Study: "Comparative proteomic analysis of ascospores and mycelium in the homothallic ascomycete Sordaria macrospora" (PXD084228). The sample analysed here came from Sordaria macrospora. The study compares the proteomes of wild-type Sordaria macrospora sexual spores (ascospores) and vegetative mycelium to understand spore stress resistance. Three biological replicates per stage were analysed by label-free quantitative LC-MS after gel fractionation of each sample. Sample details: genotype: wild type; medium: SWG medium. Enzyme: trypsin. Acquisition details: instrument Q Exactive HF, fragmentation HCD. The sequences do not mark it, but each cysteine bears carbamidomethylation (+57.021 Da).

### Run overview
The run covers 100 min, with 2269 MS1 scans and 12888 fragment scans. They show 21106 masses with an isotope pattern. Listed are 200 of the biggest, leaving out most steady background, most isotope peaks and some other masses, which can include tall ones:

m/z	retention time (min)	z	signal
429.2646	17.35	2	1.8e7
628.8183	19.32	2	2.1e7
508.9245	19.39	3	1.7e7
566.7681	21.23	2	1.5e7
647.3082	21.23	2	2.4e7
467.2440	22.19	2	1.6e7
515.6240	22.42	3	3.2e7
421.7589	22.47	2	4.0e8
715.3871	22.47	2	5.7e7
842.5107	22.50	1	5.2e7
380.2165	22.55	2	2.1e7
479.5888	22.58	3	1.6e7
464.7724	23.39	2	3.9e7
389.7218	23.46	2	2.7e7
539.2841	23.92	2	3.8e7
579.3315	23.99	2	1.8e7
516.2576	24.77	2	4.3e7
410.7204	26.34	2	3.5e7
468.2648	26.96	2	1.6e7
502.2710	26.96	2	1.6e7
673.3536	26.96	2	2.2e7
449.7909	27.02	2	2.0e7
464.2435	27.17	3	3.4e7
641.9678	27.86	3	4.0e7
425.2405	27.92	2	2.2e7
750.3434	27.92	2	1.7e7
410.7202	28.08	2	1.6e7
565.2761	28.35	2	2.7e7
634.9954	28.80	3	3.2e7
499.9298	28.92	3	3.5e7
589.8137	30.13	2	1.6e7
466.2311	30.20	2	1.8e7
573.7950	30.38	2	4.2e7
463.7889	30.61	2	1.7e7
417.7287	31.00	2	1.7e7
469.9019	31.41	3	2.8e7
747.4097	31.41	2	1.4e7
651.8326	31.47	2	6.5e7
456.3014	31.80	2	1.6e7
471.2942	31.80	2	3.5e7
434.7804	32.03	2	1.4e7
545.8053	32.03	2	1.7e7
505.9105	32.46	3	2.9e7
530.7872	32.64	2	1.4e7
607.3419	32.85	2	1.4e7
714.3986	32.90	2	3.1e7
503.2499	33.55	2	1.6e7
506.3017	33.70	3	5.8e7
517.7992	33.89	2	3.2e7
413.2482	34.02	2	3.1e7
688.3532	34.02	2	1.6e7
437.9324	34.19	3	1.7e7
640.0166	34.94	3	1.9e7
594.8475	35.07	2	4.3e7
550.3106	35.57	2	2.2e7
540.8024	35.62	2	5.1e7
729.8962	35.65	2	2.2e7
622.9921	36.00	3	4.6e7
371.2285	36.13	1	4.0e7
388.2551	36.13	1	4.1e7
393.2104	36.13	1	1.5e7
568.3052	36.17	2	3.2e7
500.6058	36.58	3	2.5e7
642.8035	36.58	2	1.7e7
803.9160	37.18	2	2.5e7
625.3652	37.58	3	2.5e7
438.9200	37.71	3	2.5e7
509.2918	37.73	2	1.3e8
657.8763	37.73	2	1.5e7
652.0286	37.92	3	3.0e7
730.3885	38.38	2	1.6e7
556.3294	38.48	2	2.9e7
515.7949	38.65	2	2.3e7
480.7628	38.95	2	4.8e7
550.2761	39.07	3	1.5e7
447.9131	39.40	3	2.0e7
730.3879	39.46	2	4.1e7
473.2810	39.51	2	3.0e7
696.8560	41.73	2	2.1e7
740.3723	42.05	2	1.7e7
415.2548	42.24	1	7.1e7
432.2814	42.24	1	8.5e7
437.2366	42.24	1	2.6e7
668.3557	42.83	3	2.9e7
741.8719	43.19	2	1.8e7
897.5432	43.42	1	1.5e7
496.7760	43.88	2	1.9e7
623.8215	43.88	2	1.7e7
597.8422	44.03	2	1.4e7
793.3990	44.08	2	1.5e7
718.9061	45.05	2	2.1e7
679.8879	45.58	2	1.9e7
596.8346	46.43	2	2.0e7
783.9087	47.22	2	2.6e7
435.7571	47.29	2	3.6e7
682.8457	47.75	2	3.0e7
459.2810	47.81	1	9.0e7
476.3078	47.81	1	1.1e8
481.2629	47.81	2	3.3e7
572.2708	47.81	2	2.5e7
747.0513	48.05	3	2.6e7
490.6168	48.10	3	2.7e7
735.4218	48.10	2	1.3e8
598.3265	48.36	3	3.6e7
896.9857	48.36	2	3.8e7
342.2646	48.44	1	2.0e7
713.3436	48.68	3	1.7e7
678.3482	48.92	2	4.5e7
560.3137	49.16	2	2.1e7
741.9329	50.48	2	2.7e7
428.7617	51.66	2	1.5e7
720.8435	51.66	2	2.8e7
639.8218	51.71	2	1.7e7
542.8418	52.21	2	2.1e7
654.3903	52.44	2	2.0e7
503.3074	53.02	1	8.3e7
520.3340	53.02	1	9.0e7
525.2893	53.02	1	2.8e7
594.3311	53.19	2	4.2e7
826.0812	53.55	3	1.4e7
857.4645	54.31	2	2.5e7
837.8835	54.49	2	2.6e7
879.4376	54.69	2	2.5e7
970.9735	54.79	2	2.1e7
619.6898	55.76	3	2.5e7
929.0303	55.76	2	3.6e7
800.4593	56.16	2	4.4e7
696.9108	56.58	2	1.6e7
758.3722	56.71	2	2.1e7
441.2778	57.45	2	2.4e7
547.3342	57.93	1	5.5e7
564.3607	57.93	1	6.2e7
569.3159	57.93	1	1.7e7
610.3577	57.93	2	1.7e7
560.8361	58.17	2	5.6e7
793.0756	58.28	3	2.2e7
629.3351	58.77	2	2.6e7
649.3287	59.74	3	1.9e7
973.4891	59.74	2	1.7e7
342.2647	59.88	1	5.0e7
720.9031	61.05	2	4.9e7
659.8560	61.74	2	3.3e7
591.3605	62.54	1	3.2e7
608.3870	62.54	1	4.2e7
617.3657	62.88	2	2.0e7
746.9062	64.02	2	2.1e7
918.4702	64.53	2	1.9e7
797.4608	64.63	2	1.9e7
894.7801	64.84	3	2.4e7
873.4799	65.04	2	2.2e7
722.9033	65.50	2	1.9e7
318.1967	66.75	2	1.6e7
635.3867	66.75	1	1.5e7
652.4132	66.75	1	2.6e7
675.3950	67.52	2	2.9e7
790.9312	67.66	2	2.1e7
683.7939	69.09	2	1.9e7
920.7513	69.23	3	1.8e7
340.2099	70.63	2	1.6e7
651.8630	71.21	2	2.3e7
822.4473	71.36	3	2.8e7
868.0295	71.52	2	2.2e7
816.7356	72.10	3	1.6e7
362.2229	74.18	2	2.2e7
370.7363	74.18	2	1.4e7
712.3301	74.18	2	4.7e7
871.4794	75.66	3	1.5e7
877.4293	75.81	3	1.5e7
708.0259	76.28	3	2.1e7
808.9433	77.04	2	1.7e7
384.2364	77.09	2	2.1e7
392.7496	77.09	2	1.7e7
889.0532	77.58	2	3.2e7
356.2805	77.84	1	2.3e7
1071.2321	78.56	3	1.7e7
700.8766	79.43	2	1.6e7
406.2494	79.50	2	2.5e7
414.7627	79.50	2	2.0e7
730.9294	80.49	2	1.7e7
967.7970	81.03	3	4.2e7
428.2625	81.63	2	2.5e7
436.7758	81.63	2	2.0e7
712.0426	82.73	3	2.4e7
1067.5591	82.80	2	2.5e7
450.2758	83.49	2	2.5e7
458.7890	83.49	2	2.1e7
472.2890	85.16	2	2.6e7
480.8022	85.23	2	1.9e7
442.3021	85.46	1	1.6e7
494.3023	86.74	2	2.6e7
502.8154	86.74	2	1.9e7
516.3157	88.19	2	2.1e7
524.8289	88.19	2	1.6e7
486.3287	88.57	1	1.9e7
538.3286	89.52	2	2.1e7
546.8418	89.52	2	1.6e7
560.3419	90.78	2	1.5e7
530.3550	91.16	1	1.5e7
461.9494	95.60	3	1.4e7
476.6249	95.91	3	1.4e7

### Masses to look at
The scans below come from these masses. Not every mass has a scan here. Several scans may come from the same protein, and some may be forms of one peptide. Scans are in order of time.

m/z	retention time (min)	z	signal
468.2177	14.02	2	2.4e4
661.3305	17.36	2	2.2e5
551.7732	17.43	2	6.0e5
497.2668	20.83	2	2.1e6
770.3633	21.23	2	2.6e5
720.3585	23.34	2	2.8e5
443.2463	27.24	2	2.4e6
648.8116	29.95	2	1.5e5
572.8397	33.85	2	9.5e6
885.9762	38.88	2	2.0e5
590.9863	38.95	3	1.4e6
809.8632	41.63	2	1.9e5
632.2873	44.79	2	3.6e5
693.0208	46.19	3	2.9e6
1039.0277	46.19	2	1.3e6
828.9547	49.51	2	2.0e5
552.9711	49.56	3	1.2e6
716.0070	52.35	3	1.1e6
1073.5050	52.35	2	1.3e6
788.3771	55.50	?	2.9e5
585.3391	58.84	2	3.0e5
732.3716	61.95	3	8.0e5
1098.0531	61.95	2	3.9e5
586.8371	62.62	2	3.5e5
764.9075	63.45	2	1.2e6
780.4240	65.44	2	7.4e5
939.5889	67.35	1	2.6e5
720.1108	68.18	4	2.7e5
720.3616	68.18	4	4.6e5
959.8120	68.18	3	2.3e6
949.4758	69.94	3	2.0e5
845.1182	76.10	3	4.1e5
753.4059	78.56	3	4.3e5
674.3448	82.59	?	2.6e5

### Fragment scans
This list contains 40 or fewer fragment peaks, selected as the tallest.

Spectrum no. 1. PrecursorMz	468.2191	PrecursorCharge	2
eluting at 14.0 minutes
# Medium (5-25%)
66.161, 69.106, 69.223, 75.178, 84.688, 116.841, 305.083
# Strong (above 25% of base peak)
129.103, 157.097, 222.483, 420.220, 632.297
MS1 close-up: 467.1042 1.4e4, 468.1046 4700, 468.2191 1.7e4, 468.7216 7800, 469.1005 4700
Explained peaks: 420.22 = y4+; 632.30 = y6+; 157.10 = b2+; 129.10 = a2+
Assignment: GVM(ox)PDGTSR [high]

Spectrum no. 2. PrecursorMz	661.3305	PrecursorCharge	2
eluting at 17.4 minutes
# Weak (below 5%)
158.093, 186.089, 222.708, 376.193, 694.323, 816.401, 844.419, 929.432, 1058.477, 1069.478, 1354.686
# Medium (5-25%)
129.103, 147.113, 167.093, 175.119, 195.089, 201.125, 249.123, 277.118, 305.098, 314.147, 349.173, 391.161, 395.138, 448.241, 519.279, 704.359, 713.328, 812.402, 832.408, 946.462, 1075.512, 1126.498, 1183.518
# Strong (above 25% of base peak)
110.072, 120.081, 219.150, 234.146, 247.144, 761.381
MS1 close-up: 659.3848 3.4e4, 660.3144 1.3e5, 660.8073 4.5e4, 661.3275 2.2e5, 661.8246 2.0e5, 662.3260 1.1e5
Explained peaks: 147.11 = y1+; 234.15 = y2+; 349.17 = y3+; 448.24 = y4+; 519.28 = y5+; 704.36 = y7+; 761.38 = y8+; 946.46 = y10+; 1075.51 = y11+; 247.14 = b2+; 129.10 = y1-H2O+; 929.43 = y10-NH3+; 1058.48 = y11-NH3+; 219.15 = a2+; 158.09 = int NA-CO; 186.09 = int NA; 249.12 = int FE-CO; 277.12 = int FE; 314.15 = int AGGQ; 391.16 = int FEN; 120.08 = Imm-F
Assignment: VFENAGGQAVDSK [very high]

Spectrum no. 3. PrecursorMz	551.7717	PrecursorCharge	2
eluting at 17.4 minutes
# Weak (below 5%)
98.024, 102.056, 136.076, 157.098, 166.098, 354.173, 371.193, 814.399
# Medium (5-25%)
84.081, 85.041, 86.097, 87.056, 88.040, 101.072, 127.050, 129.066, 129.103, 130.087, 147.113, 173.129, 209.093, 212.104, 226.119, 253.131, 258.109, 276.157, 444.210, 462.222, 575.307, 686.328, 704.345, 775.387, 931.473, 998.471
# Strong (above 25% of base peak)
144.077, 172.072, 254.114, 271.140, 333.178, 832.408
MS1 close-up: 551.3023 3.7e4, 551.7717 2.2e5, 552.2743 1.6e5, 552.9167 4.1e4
Explained peaks: 147.11 = y1+; 276.16 = y2+; 333.18 = y3+; 462.22 = y4+; 575.31 = y5+; 704.35 = y6+; 775.39 = y7+; 832.41 = y8+; 931.47 = y9+; 172.07 = b2+; 271.14 = b3+; 129.10 = y1-H2O+; 130.09 = y1-NH3+; 444.21 = y4-H2O+; 814.40 = y8-H2O+; 253.13 = b3-H2O+; 254.11 = b3-NH3+; 87.06 = a1+; 144.08 = a2+; 101.07 = int GA-CO; 129.07 = int GA; 157.10 = int GV; 258.11 = int GAE; 371.19 = int GAEI; 84.08 = Imm-K-NH3; 86.10 = Imm-L/I; 102.06 = Imm-E
Assignment: NGVGAEIEGEK [very high]

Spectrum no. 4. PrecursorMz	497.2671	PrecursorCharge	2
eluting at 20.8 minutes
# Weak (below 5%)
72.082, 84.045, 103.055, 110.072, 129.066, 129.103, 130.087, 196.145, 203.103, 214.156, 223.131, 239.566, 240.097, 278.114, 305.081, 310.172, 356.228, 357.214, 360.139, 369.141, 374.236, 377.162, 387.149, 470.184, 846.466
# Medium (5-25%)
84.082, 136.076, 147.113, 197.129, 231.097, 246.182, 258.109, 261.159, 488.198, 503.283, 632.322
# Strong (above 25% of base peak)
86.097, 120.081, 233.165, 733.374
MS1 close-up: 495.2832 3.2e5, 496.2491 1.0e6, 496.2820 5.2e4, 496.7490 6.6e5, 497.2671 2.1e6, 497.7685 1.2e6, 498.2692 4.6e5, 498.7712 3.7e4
Explained peaks: 147.11 = y1+; 246.18 = y2+; 374.24 = y3+; 503.28 = y4+; 632.32 = y5+; 733.37 = y6+; 846.47 = y7+; 261.16 = b2+; 129.10 = y1-H2O+; 130.09 = y1-NH3+; 356.23 = y3-H2O+; 357.21 = y3-NH3+; 233.17 = a2+; 203.10 = int TE-CO; 231.10 = int TE; 240.10 = int EQ-H2O; 258.11 = int EQ; 360.14 = int TEE; 369.14 = int EEQ-H2O; 387.15 = int EEQ; 488.20 = int TEEQ; 72.08 = Imm-V; 84.05 = Imm-E-H2O; 84.08 = Imm-K-NH3; 86.10 = Imm-L/I; 120.08 = Imm-F
Assignment: FLTEEQVK [very high]

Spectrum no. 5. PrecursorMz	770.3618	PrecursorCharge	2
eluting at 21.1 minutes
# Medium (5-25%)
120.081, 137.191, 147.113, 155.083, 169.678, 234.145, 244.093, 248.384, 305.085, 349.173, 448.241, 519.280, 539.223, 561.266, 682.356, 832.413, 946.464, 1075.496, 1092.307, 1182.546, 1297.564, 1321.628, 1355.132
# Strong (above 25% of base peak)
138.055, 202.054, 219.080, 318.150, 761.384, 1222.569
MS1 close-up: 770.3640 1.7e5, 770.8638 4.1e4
Compared with scan 2, the neutral mass is about 218.06 Da heavier. The peaks in common include scan 2's y1+, y2+, y3+, y4+, y5+, y8+, y10+ and y11+.
Explained peaks: 147.11 = y1+; 234.15 = y2+; 349.17 = y3+; 448.24 = y4+; 519.28 = y5+; 761.38 = y8+; 832.41 = y9+; 946.46 = y10+; 1075.50 = y11+; 1222.57 = y12+; 1321.63 = y13+; 219.08 = b2+; 318.15 = b3+; 155.08 = b2-CH4SO+; 244.09 = int EN; 120.08 = Imm-F
Assignment: AM(ox)VFENAGGQAVDSK [very high]

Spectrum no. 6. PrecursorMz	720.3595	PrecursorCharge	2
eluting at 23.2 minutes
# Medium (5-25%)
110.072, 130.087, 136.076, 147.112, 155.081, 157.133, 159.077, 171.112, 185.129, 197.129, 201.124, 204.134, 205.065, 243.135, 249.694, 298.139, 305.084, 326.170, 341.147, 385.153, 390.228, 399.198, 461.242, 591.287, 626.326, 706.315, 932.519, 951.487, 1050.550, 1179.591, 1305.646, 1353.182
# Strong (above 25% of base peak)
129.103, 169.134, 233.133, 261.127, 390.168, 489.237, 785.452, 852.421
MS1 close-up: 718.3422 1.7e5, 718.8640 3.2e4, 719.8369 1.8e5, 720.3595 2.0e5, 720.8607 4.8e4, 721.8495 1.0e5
Explained peaks: 147.11 = y1+; 399.20 = y3+; 626.33 = y5+; 852.42 = y7+; 951.49 = y8+; 1050.55 = y9+; 1179.59 = y10+; 261.13 = b2+; 390.17 = b3+; 489.24 = b4+; 129.10 = y1-H2O+; 130.09 = y1-NH3+; 197.13 = b2-CH4SO+; 326.17 = b3-CH4SO+; 233.13 = a2+; 461.24 = a4+; 243.14 = int LE; 341.15 = int PEN; 591.29 = int PENIH; 706.32 = int PENIHD; 110.07 = Imm-H
Assignment: M(ox)LEVVPENIHDK [high]

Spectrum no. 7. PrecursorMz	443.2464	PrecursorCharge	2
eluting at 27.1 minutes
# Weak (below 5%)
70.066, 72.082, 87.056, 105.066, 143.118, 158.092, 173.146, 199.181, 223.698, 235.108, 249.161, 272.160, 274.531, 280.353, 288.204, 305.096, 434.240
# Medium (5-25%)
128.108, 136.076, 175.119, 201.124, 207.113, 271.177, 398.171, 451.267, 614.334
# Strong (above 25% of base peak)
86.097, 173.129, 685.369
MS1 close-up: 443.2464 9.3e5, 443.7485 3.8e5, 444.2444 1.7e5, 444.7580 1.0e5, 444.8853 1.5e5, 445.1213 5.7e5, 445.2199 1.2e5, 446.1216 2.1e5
Explained peaks: 175.12 = y1+; 288.20 = y2+; 451.27 = y3+; 614.33 = y4+; 685.37 = y5+; 201.12 = b2+; 272.16 = b3+; 158.09 = y1-NH3+; 271.18 = y2-NH3+; 173.13 = a2+; 434.24 = precursor-H2O++; 207.11 = int AY-CO; 235.11 = int AY; 398.17 = int AYY; 86.10 = Imm-L/I; 136.08 = Imm-Y
Assignment: SIAYYIR [very high]

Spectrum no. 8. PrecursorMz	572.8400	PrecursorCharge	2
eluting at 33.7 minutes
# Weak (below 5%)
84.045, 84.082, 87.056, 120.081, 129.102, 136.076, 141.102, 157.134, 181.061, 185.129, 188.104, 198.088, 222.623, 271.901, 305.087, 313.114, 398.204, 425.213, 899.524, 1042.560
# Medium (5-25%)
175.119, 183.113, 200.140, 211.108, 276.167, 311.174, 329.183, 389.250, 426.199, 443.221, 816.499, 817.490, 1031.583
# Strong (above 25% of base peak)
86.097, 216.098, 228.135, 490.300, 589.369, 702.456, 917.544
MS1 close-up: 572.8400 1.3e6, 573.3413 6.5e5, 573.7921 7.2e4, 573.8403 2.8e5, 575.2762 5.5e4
Explained peaks: 175.12 = y1+; 276.17 = y2+; 389.25 = y3+; 490.30 = y4+; 589.37 = y5+; 702.46 = y6+; 816.50 = y7+; 917.54 = y8+; 1031.58 = y9+; 228.14 = b2+; 329.18 = b3+; 443.22 = b4+; 899.52 = y8-H2O+; 211.11 = b2-NH3+; 311.17 = b3-H2O+; 425.21 = b4-H2O+; 426.20 = b4-NH3+; 200.14 = a2+; 188.10 = int NT-CO; 198.09 = int NT-H2O; 216.10 = int NT; 86.10 = Imm-L/I; 87.06 = Imm-N
Assignment: INTNIVTLTR [very high]

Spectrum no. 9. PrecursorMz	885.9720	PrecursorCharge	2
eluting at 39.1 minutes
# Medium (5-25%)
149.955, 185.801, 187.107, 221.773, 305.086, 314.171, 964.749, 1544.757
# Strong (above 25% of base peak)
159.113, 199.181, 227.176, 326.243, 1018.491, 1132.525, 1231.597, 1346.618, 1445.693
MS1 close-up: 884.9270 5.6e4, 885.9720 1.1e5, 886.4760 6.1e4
Explained peaks: 1018.49 = y8+; 1132.53 = y9+; 1231.60 = y10+; 1346.62 = y11+; 1445.69 = y12+; 1544.76 = y13+; 227.18 = b2+; 326.24 = b3+; 199.18 = a2+; 314.17 = int VVD
Assignment: IIVVDVNPSKEEWSR [high]

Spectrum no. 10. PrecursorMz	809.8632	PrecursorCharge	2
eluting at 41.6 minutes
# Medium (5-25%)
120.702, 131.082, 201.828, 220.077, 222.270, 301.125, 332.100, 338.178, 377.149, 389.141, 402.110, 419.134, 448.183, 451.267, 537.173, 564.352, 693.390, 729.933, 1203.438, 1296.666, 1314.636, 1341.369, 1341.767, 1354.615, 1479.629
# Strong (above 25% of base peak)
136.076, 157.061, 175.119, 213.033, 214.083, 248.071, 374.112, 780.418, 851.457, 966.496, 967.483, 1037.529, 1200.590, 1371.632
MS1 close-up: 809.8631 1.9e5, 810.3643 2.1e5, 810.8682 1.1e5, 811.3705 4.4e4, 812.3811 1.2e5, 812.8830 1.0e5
Explained peaks: none
Assignment: no peptide assigned

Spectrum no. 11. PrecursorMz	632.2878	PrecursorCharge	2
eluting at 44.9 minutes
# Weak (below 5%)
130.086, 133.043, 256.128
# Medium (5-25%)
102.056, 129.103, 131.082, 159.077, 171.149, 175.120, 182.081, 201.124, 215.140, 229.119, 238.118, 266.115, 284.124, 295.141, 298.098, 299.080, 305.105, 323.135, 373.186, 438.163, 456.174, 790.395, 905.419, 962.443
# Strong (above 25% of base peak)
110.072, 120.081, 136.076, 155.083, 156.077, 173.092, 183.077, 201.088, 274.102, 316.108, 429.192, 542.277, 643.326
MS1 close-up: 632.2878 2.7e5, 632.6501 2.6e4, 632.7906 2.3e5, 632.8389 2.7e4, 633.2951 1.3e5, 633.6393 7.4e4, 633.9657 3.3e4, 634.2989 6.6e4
Explained peaks: 156.08 = y1+; 316.11 = y2+; 429.19 = y3+; 542.28 = y4+; 643.33 = y5+; 790.40 = y6+; 905.42 = y7+; 962.44 = y8+; 201.09 = b2+; 298.10 = y2-H2O+; 183.08 = b2-H2O+; 284.12 = b3-H2O+; 456.17 = b5-H2O+; 102.06 = a1+; 173.09 = a2+; 131.08 = int TG-CO; 159.08 = int TG; 215.14 = int TL; 274.10 = int TGD; 110.07 = Imm-H; 120.08 = Imm-F; 133.04 = Imm-C(cam)
Assignment: EATGDFTLLCH [very high]

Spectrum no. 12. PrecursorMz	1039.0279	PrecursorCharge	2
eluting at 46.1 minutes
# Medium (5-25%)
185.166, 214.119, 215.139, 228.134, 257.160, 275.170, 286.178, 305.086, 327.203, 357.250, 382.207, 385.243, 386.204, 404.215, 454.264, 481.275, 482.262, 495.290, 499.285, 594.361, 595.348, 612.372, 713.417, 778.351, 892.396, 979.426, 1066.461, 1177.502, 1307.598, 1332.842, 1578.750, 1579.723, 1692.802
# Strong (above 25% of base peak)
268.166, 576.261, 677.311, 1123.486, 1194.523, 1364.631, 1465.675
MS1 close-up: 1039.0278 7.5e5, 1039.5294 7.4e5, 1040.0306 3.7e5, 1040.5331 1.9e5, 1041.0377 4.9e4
Explained peaks: 275.17 = y2+; 404.22 = y3+; 576.26 = y5+; 677.31 = y6+; 778.35 = y7+; 892.40 = y8+; 979.43 = y9+; 1066.46 = y10+; 1123.49 = y11+; 1194.52 = y12+; 1307.60 = y13+; 1364.63 = y14+; 1465.68 = y15+; 1578.75 = y16+; 1692.80 = y17+; 286.18 = b3+; 385.24 = b4+; 499.29 = b5+; 612.37 = b6+; 713.42 = b7+; 257.16 = y2-H2O+; 386.20 = y3-H2O+; 1177.50 = y12-NH3+; 268.17 = b3-H2O+; 481.28 = b5-H2O+; 482.26 = b5-NH3+; 594.36 = b6-H2O+; 595.35 = b6-NH3+; 357.25 = a4+; 214.12 = int VN; 215.14 = int TL; 228.13 = int NL; 327.20 = int LVN
Assignment: ATLVNLTGLAGSSNTTGDEQK [very high]

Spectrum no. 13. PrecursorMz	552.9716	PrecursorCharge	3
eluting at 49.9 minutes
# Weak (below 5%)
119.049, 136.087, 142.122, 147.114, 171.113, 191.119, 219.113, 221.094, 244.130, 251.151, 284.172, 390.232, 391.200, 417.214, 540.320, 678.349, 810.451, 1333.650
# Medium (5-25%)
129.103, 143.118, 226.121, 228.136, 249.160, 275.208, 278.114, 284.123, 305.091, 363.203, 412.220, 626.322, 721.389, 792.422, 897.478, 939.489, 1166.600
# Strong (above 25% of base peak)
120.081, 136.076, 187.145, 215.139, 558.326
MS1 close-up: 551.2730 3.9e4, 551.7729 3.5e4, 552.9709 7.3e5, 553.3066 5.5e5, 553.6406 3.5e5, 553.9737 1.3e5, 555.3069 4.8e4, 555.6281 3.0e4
Explained peaks: 147.11 = y1+; 275.21 = y2+; 390.23 = y3+; 558.33 = y5+; 721.39 = y6+; 792.42 = y7+; 939.49 = y8+; 1166.60 = y11+; 215.14 = b2+; 129.10 = y1-H2O+; 540.32 = y5-H2O+; 187.15 = a2+; 143.12 = int GI-CO; 171.11 = int GI; 191.12 = int FA-CO; 219.11 = int FA; 221.09 = int YG; 228.14 = int GGI; 244.13 = int DK; 278.11 = int YGG; 284.12 = int PAD; 391.20 = int LYGG; 412.22 = int PADK; 120.08 = Imm-F; 136.08 = Imm-Y
Assignment: TLLYGGIFAYPADKK [very high]

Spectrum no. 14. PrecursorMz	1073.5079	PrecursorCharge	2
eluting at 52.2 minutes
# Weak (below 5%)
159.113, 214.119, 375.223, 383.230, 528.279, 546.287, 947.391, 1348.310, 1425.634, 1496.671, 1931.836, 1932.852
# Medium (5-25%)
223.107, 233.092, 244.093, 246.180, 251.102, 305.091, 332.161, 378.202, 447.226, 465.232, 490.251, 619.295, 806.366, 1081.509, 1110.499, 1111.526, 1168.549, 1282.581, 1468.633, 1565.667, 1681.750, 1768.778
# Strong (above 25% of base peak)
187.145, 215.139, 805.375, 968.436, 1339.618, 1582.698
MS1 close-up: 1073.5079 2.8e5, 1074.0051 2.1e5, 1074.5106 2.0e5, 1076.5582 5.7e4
Explained peaks: 246.18 = y2+; 375.22 = y3+; 490.25 = y4+; 619.30 = y5+; 805.38 = y6+; 968.44 = y7+; 1081.51 = y8+; 1168.55 = y9+; 1282.58 = y10+; 1339.62 = y11+; 1468.63 = y12+; 1582.70 = y13+; 1681.75 = y14+; 1768.78 = y15+; 1931.84 = y16+; 215.14 = b2+; 378.20 = b3+; 465.23 = b4+; 1565.67 = y13-NH3+; 447.23 = b4-H2O+; 546.29 = b5-H2O+; 187.15 = a2+; 214.12 = int VN; 223.11 = int YS-CO; 233.09 = int YS-H2O; 244.09 = int NE; 251.10 = int YS; 1932.85 = y16+ M+1
Assignment: TIYSVNEGNSLYWEDEVK [very high]

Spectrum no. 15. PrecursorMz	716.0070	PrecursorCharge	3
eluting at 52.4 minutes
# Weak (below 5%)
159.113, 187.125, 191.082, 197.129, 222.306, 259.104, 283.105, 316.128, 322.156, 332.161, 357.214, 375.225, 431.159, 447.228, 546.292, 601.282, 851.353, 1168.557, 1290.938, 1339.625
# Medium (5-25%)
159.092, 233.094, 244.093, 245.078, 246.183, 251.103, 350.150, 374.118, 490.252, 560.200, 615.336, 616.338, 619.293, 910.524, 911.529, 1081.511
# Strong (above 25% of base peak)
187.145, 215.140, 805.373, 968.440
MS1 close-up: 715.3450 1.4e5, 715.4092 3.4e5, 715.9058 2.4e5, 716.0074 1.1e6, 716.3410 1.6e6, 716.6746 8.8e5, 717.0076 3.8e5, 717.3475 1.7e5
Same neutral mass as scan 14, at another charge and at about the same time. Recurring here: that scan's y3+, y4+, y5+, y6+, y7+, y8+, y9+ and y11+.
Explained peaks: 246.18 = y2+; 375.23 = y3+; 490.25 = y4+; 619.29 = y5+; 805.37 = y6+; 968.44 = y7+; 1081.51 = y8+; 1168.56 = y9+; 1339.63 = y11+; 215.14 = b2+; 357.21 = y3-H2O+; 601.28 = y5-H2O+; 197.13 = b2-H2O+; 447.23 = b4-H2O+; 546.29 = b5-H2O+; 187.15 = a2+; 233.09 = int YS-H2O; 244.09 = int NE; 245.08 = int ED; 251.10 = int YS; 259.10 = int GNS; 316.13 = int WE; 322.16 = int YW-CO; 350.15 = int YW; 374.12 = int EDE; 431.16 = int WED; 560.20 = int WEDE; 159.09 = Imm-W
Assignment: TIYSVNEGNSLYWEDEVK [very high]

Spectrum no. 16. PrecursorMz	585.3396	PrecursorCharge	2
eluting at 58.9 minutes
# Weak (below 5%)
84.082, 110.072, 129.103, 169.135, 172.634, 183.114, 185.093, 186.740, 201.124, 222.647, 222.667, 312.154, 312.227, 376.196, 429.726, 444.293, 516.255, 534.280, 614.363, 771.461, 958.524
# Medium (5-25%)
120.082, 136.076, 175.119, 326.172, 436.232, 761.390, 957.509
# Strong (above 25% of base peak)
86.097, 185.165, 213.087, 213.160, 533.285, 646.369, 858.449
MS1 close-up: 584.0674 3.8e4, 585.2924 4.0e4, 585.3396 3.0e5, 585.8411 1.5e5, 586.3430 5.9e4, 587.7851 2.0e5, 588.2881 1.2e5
Explained peaks: 175.12 = y1+; 436.23 = y4+; 533.29 = y5+; 646.37 = y6+; 761.39 = y7+; 858.45 = y8+; 429.73 = y8++; 957.51 = y9+; 213.16 = b2+; 312.23 = b3+; 516.26 = y5-NH3+; 185.17 = a2+; 185.09 = int PD-CO; 213.09 = int PD; 312.15 = int VPD; 326.17 = int PDL; 86.10 = Imm-L/I; 120.08 = Imm-F
Assignment: VIVPDLPGFGR [very high]

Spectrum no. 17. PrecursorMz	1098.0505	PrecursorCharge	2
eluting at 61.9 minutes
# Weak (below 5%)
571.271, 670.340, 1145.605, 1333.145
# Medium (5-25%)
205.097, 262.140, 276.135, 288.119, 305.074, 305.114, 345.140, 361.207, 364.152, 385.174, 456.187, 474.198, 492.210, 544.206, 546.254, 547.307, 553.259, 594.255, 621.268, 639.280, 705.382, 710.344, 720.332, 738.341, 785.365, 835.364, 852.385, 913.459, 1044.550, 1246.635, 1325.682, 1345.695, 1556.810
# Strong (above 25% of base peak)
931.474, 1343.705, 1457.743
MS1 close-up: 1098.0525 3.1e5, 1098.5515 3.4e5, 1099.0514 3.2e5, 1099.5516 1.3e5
Explained peaks: 262.14 = y2+; 361.21 = y3+; 547.31 = y5+; 705.38 = y7+; 931.47 = y9+; 1044.55 = y10+; 1145.61 = y11+; 1246.64 = y12+; 1343.71 = y13+; 1457.74 = y14+; 1556.81 = y15+; 205.10 = b2+; 276.14 = b3+; 492.21 = b5+; 639.28 = b6+; 738.34 = b7+; 852.39 = b8+; 913.46 = y9-H2O+; 1325.68 = y13-H2O+; 474.20 = b5-H2O+; 621.27 = b6-H2O+; 720.33 = b7-H2O+; 835.36 = b8-NH3+; 288.12 = int ATD; 345.14 = int GATD; 364.15 = int TDF; 385.17 = int PEGT; 571.27 = int PEGTSV
Assignment: FGATDFVNPTTLPEGTSVVDK [very high]

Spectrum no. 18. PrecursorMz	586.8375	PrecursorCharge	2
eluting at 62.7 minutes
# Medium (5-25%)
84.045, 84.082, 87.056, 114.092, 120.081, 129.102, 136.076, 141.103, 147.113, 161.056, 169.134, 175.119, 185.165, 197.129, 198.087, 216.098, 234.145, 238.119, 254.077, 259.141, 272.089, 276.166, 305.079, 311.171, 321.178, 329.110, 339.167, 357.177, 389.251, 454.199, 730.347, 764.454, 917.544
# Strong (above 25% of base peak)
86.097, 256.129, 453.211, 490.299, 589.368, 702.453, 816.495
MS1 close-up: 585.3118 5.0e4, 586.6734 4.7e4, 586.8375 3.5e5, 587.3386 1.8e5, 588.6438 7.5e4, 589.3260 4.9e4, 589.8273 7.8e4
Against scan 8, this peptide measures about 27.99 Da heavier. Shared peaks include scan 8's y1+, y2+, y3+, y4+, y5+, y6+, y7+ and y8+. Moved by the same mass: that scan's b2+ to 256.13, b3+ to 357.18.
Explained peaks: 175.12 = y1+; 276.17 = y2+; 389.25 = y3+; 490.30 = y4+; 589.37 = y5+; 702.45 = y6+; 816.50 = y7+; 917.54 = y8+; 256.13 = b2+; 357.18 = b3+; 259.14 = y2-NH3+; 238.12 = b2-H2O+; 339.17 = b3-H2O+; 453.21 = b4-H2O+; 454.20 = b4-NH3+; 114.09 = a1+; 198.09 = int NT-H2O; 216.10 = int NT; 86.10 = Imm-L/I; 87.06 = Imm-N
Assignment: (fo)-INTNIVTLTR [high]

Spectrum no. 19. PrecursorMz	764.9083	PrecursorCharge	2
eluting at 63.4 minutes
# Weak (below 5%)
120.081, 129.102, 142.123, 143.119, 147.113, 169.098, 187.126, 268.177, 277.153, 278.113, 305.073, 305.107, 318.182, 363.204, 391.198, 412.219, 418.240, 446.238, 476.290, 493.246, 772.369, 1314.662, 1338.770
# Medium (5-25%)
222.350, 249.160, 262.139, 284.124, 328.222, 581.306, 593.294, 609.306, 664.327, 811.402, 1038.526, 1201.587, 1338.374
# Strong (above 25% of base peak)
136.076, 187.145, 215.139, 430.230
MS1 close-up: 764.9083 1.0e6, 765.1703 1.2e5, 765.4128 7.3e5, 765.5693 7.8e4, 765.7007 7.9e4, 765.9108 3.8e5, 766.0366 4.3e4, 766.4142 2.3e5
Compared with scan 13, the neutral mass is about 128.09 Da lighter. Recurring here: scan 13's b2+ and y1+. Moved by the same mass: scan 13's y3+ to 262.14 (y2+ here), y5+ to 430.23 (y4+ here), y6+ to 593.29 (y5+ here), y7+ to 664.33 (y6+ here), y8+ to 811.40 (y7+ here).
Explained peaks: 147.11 = y1+; 262.14 = y2+; 430.23 = y4+; 593.29 = y5+; 664.33 = y6+; 811.40 = y7+; 1038.53 = y10+; 1201.59 = y11+; 1314.66 = y12+; 215.14 = b2+; 328.22 = b3+; 129.10 = y1-H2O+; 412.22 = y4-H2O+; 187.15 = a2+; 169.10 = int PA; 249.16 = int LY-CO; 277.15 = int LY; 278.11 = int YGG; 284.12 = int PAD; 318.18 = int GIF; 391.20 = int LYGG; 120.08 = Imm-F; 136.08 = Imm-Y
Assignment: TLLYGGIFAYPADK [very high]

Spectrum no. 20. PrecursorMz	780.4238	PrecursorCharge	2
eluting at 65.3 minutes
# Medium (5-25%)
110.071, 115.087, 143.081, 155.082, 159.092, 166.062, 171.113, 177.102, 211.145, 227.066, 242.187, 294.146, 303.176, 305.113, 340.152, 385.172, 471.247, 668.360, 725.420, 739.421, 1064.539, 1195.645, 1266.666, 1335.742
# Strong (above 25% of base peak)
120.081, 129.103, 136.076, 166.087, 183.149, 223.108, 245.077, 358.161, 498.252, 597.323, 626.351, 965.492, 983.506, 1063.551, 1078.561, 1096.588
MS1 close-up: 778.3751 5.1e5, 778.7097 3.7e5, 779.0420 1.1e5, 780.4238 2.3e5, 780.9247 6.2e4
Explained peaks: 166.09 = y1+; 223.11 = y2+; 294.15 = y3+; 245.08 = b2+; 358.16 = b3+; 471.25 = b4+; 983.51 = b9+; 1096.59 = b10+; 227.07 = b2-H2O+; 340.15 = b3-H2O+; 965.49 = b9-H2O+; 115.09 = int AA-CO; 143.08 = int AA; 155.08 = int PG; 171.11 = int VA; 242.19 = int LK; 385.17 = int PGTE; 597.32 = int PGTELV; 120.08 = Imm-F
Assignment: EDILKPGTELVAAGF [very high]

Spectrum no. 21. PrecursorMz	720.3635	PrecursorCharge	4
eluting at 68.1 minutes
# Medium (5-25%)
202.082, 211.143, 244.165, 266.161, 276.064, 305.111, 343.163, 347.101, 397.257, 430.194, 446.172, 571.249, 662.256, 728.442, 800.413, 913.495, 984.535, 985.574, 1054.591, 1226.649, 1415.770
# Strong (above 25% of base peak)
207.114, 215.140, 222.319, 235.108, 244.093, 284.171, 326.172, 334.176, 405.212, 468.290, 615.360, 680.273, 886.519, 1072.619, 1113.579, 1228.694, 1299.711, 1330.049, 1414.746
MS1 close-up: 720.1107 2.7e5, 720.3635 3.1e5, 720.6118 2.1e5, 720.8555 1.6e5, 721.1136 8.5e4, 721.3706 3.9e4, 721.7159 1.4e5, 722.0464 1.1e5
Explained peaks: 284.17 = y2+; 397.26 = y3+; 468.29 = y4+; 615.36 = y5+; 728.44 = y6+; 886.52 = y8+; 985.57 = y9+; 1072.62 = y10+; 1228.69 = y12+; 1414.75 = y14+; 235.11 = b2+; 334.18 = b3+; 405.21 = b4+; 680.27 = b6+; 266.16 = y2-H2O+; 1054.59 = y10-H2O+; 662.26 = b6-H2O+; 207.11 = a2+; 202.08 = int SN; 211.14 = int PI; 215.14 = int TI; 244.09 = int DAG; 276.06 = int CD; 326.17 = int DPI; 343.16 = int NLD; 347.10 = int ACD; 430.19 = int SNLD; 446.17 = int VACD
Assignment: YAVACDPIDGSSNLDAGVSVGTIFAIHK via the M+1 peak [high]

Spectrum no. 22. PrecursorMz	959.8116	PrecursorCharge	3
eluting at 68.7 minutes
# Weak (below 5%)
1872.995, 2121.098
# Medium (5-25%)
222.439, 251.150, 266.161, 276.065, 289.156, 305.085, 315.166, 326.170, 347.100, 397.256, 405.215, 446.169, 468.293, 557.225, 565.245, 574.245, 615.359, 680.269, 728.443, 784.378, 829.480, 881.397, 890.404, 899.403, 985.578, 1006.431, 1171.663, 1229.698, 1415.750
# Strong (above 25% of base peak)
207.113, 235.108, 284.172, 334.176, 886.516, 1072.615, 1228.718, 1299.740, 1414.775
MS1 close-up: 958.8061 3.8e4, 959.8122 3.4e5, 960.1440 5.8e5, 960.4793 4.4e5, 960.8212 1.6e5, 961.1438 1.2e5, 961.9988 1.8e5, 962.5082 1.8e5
Explained peaks: 284.17 = y2+; 397.26 = y3+; 468.29 = y4+; 615.36 = y5+; 728.44 = y6+; 829.48 = y7+; 886.52 = y8+; 985.58 = y9+; 1072.62 = y10+; 1228.72 = y12+; 1299.74 = y13+; 1414.78 = y14+; 1873.00 = y19+; 235.11 = b2+; 334.18 = b3+; 405.22 = b4+; 565.25 = b5+; 680.27 = b6+; 890.40 = b8+; 266.16 = y2-H2O+; 207.11 = a2+; 251.15 = int IH; 276.07 = int CD; 315.17 = int SNL; 326.17 = int DPI; 347.10 = int ACD; 446.17 = int VACD
Assignment: YAVACDPIDGSSNLDAGVSVGTIFAIHK [very high]

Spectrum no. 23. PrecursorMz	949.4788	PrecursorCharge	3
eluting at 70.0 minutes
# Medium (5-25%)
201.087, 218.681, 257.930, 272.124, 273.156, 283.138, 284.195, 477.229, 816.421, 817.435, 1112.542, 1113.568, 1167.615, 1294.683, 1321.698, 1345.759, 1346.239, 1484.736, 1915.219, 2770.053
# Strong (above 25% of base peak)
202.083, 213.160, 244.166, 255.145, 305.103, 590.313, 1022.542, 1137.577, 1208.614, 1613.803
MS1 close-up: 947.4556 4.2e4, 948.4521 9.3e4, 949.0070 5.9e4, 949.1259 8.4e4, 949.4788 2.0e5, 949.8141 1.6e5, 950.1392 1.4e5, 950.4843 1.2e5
Explained peaks: 244.17 = y2+; 816.42 = y7+; 1167.62 = y10+; 1613.80 = y14+; 202.08 = b3+; 283.14 = b4-H2O+; 1112.54 = b22-H2O++; 272.12 = int VN(deam)G; 477.23 = int FTLD
Assignment: GGSVN(deam)GFTLDQGVGEFILTHPNM(ox)TIPK [very low]; else GGSVNGFTLDQGVGEFILTHPNM(ox)TIPK via the M+1 peak [very low]

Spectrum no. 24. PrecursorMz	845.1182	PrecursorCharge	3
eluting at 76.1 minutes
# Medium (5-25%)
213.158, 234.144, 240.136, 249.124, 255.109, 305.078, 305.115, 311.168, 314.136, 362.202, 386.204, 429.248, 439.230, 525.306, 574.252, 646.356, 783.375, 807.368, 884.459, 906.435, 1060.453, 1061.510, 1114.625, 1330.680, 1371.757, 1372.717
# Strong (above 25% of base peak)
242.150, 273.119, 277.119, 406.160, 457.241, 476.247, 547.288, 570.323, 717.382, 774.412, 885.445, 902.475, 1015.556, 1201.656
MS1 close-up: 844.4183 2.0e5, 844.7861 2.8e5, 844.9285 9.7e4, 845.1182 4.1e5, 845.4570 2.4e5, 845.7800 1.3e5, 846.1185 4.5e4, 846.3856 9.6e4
Explained peaks: 234.14 = y2+; 362.20 = y4+; 476.25 = y5+; 547.29 = y6+; 646.36 = y7+; 1015.56 = y11+; 1114.63 = y12+; 1201.66 = y13+; 1371.76 = y15+; 273.12 = b3+; 386.20 = b4+; 457.24 = b5+; 570.32 = b6+; 717.38 = b7+; 774.41 = b8+; 902.48 = b10+; 255.11 = b3-H2O+; 439.23 = b5-H2O+; 884.46 = b10-H2O+; 885.45 = b10-NH3+; 429.25 = a5+; 213.16 = int VI; 242.15 = int QI
Assignment: GSQIAIFGAGCVGLSVIQGAVANGASK via the M+1 peak [very high]

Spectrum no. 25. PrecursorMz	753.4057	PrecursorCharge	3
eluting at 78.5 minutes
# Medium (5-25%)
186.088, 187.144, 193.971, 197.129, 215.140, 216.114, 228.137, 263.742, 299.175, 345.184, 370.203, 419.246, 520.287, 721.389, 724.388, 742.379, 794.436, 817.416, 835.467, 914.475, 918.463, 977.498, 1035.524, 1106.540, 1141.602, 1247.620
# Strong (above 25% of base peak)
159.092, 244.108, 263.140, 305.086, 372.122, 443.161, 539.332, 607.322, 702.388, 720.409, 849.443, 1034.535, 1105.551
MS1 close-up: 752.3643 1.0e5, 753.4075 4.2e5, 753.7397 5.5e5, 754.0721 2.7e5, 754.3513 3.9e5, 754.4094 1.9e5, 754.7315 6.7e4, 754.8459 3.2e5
Explained peaks: 263.14 = y2+; 419.25 = y3+; 520.29 = y4+; 607.32 = y5+; 720.41 = y6+; 849.44 = y7+; 977.50 = y8+; 1034.54 = y9+; 1105.55 = y10+; 1247.62 = y12+; 244.11 = b2+; 742.38 = b7+; 702.39 = y6-H2O+; 724.39 = b7-H2O+; 216.11 = a2+; 186.09 = int GQ; 159.09 = Imm-W
Assignment: GWGQSIIIGVAAAGQEISTRPF [very high]

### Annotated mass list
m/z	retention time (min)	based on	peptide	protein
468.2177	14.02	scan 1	GVM(ox)PDGTSR	S-(hydroxymethyl)glutathione dehydrogenase (A0A8S8ZYN4)
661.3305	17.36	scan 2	VFENAGGQAVDSK	Fructose-1,6-bisphosphatase (A0A8S8ZIH3)
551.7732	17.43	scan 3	NGVGAEIEGEK	Fructose-1,6-bisphosphatase (A0A8S8ZIH3)
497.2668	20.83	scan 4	FLTEEQVK	Fructose-1,6-bisphosphatase (A0A8S8ZIH3)
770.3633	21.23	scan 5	AM(ox)VFENAGGQAVDSK	Fructose-1,6-bisphosphatase (A0A8S8ZIH3)
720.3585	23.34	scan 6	M(ox)LEVVPENIHDK	Fructose-1,6-bisphosphatase (A0A8S8ZIH3)
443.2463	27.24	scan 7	SIAYYIR	Fructose-1,6-bisphosphatase (A0A8S8ZIH3)
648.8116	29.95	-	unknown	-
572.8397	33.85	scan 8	INTNIVTLTR	Fructose-1,6-bisphosphatase (A0A8S8ZIH3)
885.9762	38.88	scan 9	IIVVDVNPSKEEWSR	S-(hydroxymethyl)glutathione dehydrogenase (A0A8S8ZYN4)
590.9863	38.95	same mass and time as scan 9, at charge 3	IIVVDVNPSKEEWSR	S-(hydroxymethyl)glutathione dehydrogenase (A0A8S8ZYN4)
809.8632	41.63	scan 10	unknown	-
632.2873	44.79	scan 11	EATGDFTLLCH	Fructose-1,6-bisphosphatase (A0A8S8ZIH3)
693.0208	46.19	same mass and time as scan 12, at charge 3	ATLVNLTGLAGSSNTTGDEQK	Fructose-1,6-bisphosphatase (A0A8S8ZIH3)
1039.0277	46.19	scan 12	ATLVNLTGLAGSSNTTGDEQK	Fructose-1,6-bisphosphatase (A0A8S8ZIH3)
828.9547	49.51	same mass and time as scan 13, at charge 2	TLLYGGIFAYPADKK	Fructose-1,6-bisphosphatase (A0A8S8ZIH3)
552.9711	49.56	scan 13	TLLYGGIFAYPADKK	Fructose-1,6-bisphosphatase (A0A8S8ZIH3)
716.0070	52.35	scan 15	TIYSVNEGNSLYWEDEVK	Fructose-1,6-bisphosphatase (A0A8S8ZIH3)
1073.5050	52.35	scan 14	TIYSVNEGNSLYWEDEVK	Fructose-1,6-bisphosphatase (A0A8S8ZIH3)
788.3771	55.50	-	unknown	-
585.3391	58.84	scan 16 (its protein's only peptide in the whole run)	VIVPDLPGFGR	AB hydrolase-1 domain-containing protein (A0A8S8ZKK3) (rests on one peptide)
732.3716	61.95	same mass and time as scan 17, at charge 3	FGATDFVNPTTLPEGTSVVDK	S-(hydroxymethyl)glutathione dehydrogenase (A0A8S8ZYN4)
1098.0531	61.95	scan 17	FGATDFVNPTTLPEGTSVVDK	S-(hydroxymethyl)glutathione dehydrogenase (A0A8S8ZYN4)
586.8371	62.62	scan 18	(fo)-INTNIVTLTR	Fructose-1,6-bisphosphatase (A0A8S8ZIH3)
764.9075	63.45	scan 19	TLLYGGIFAYPADK	Fructose-1,6-bisphosphatase (A0A8S8ZIH3)
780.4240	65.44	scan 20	EDILKPGTELVAAGF	Fructose-1,6-bisphosphatase (A0A8S8ZIH3)
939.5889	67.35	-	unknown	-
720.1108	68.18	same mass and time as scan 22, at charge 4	YAVACDPIDGSSNLDAGVSVGTIFAIHK	Fructose-1,6-bisphosphatase (A0A8S8ZIH3)
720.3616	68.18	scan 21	YAVACDPIDGSSNLDAGVSVGTIFAIHK via the M+1 peak	Fructose-1,6-bisphosphatase (A0A8S8ZIH3)
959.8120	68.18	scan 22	YAVACDPIDGSSNLDAGVSVGTIFAIHK	Fructose-1,6-bisphosphatase (A0A8S8ZIH3)
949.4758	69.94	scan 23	GGSVN(deam)GFTLDQGVGEFILTHPNM(ox)TIPK (only a guess)	Fructose-1,6-bisphosphatase (A0A8S8ZIH3), if the peptide is right
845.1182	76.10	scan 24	GSQIAIFGAGCVGLSVIQGAVANGASK via the M+1 peak	S-(hydroxymethyl)glutathione dehydrogenase (A0A8S8ZYN4)
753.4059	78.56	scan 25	GWGQSIIIGVAAAGQEISTRPF	S-(hydroxymethyl)glutathione dehydrogenase (A0A8S8ZYN4)
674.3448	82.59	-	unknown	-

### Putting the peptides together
- Scans 1, 9, 17, 24 and 25: 5 peptides of S-(hydroxymethyl)glutathione dehydrogenase (SMACR_06557, A0A8S8ZYN4). These scans cover residues 124-132, 195-236, 238-258 and 290-311 of its 381 residues.
- Scans 2, 3, 4, 5, 6, 7, 8, 11, 12, 13, 14, 15, 18, 19, 20, 21 and 22: 14 peptides of Fructose-1,6-bisphosphatase (SMACR_03433, A0A8S8ZIH3). These scans cover residues 7-35, 38-48, 56-62, 64-84, 126-153, 163-177, 221-238, 271-285, 301-315 and 319-330 of its 351 residues. Scan 23 may belong here too.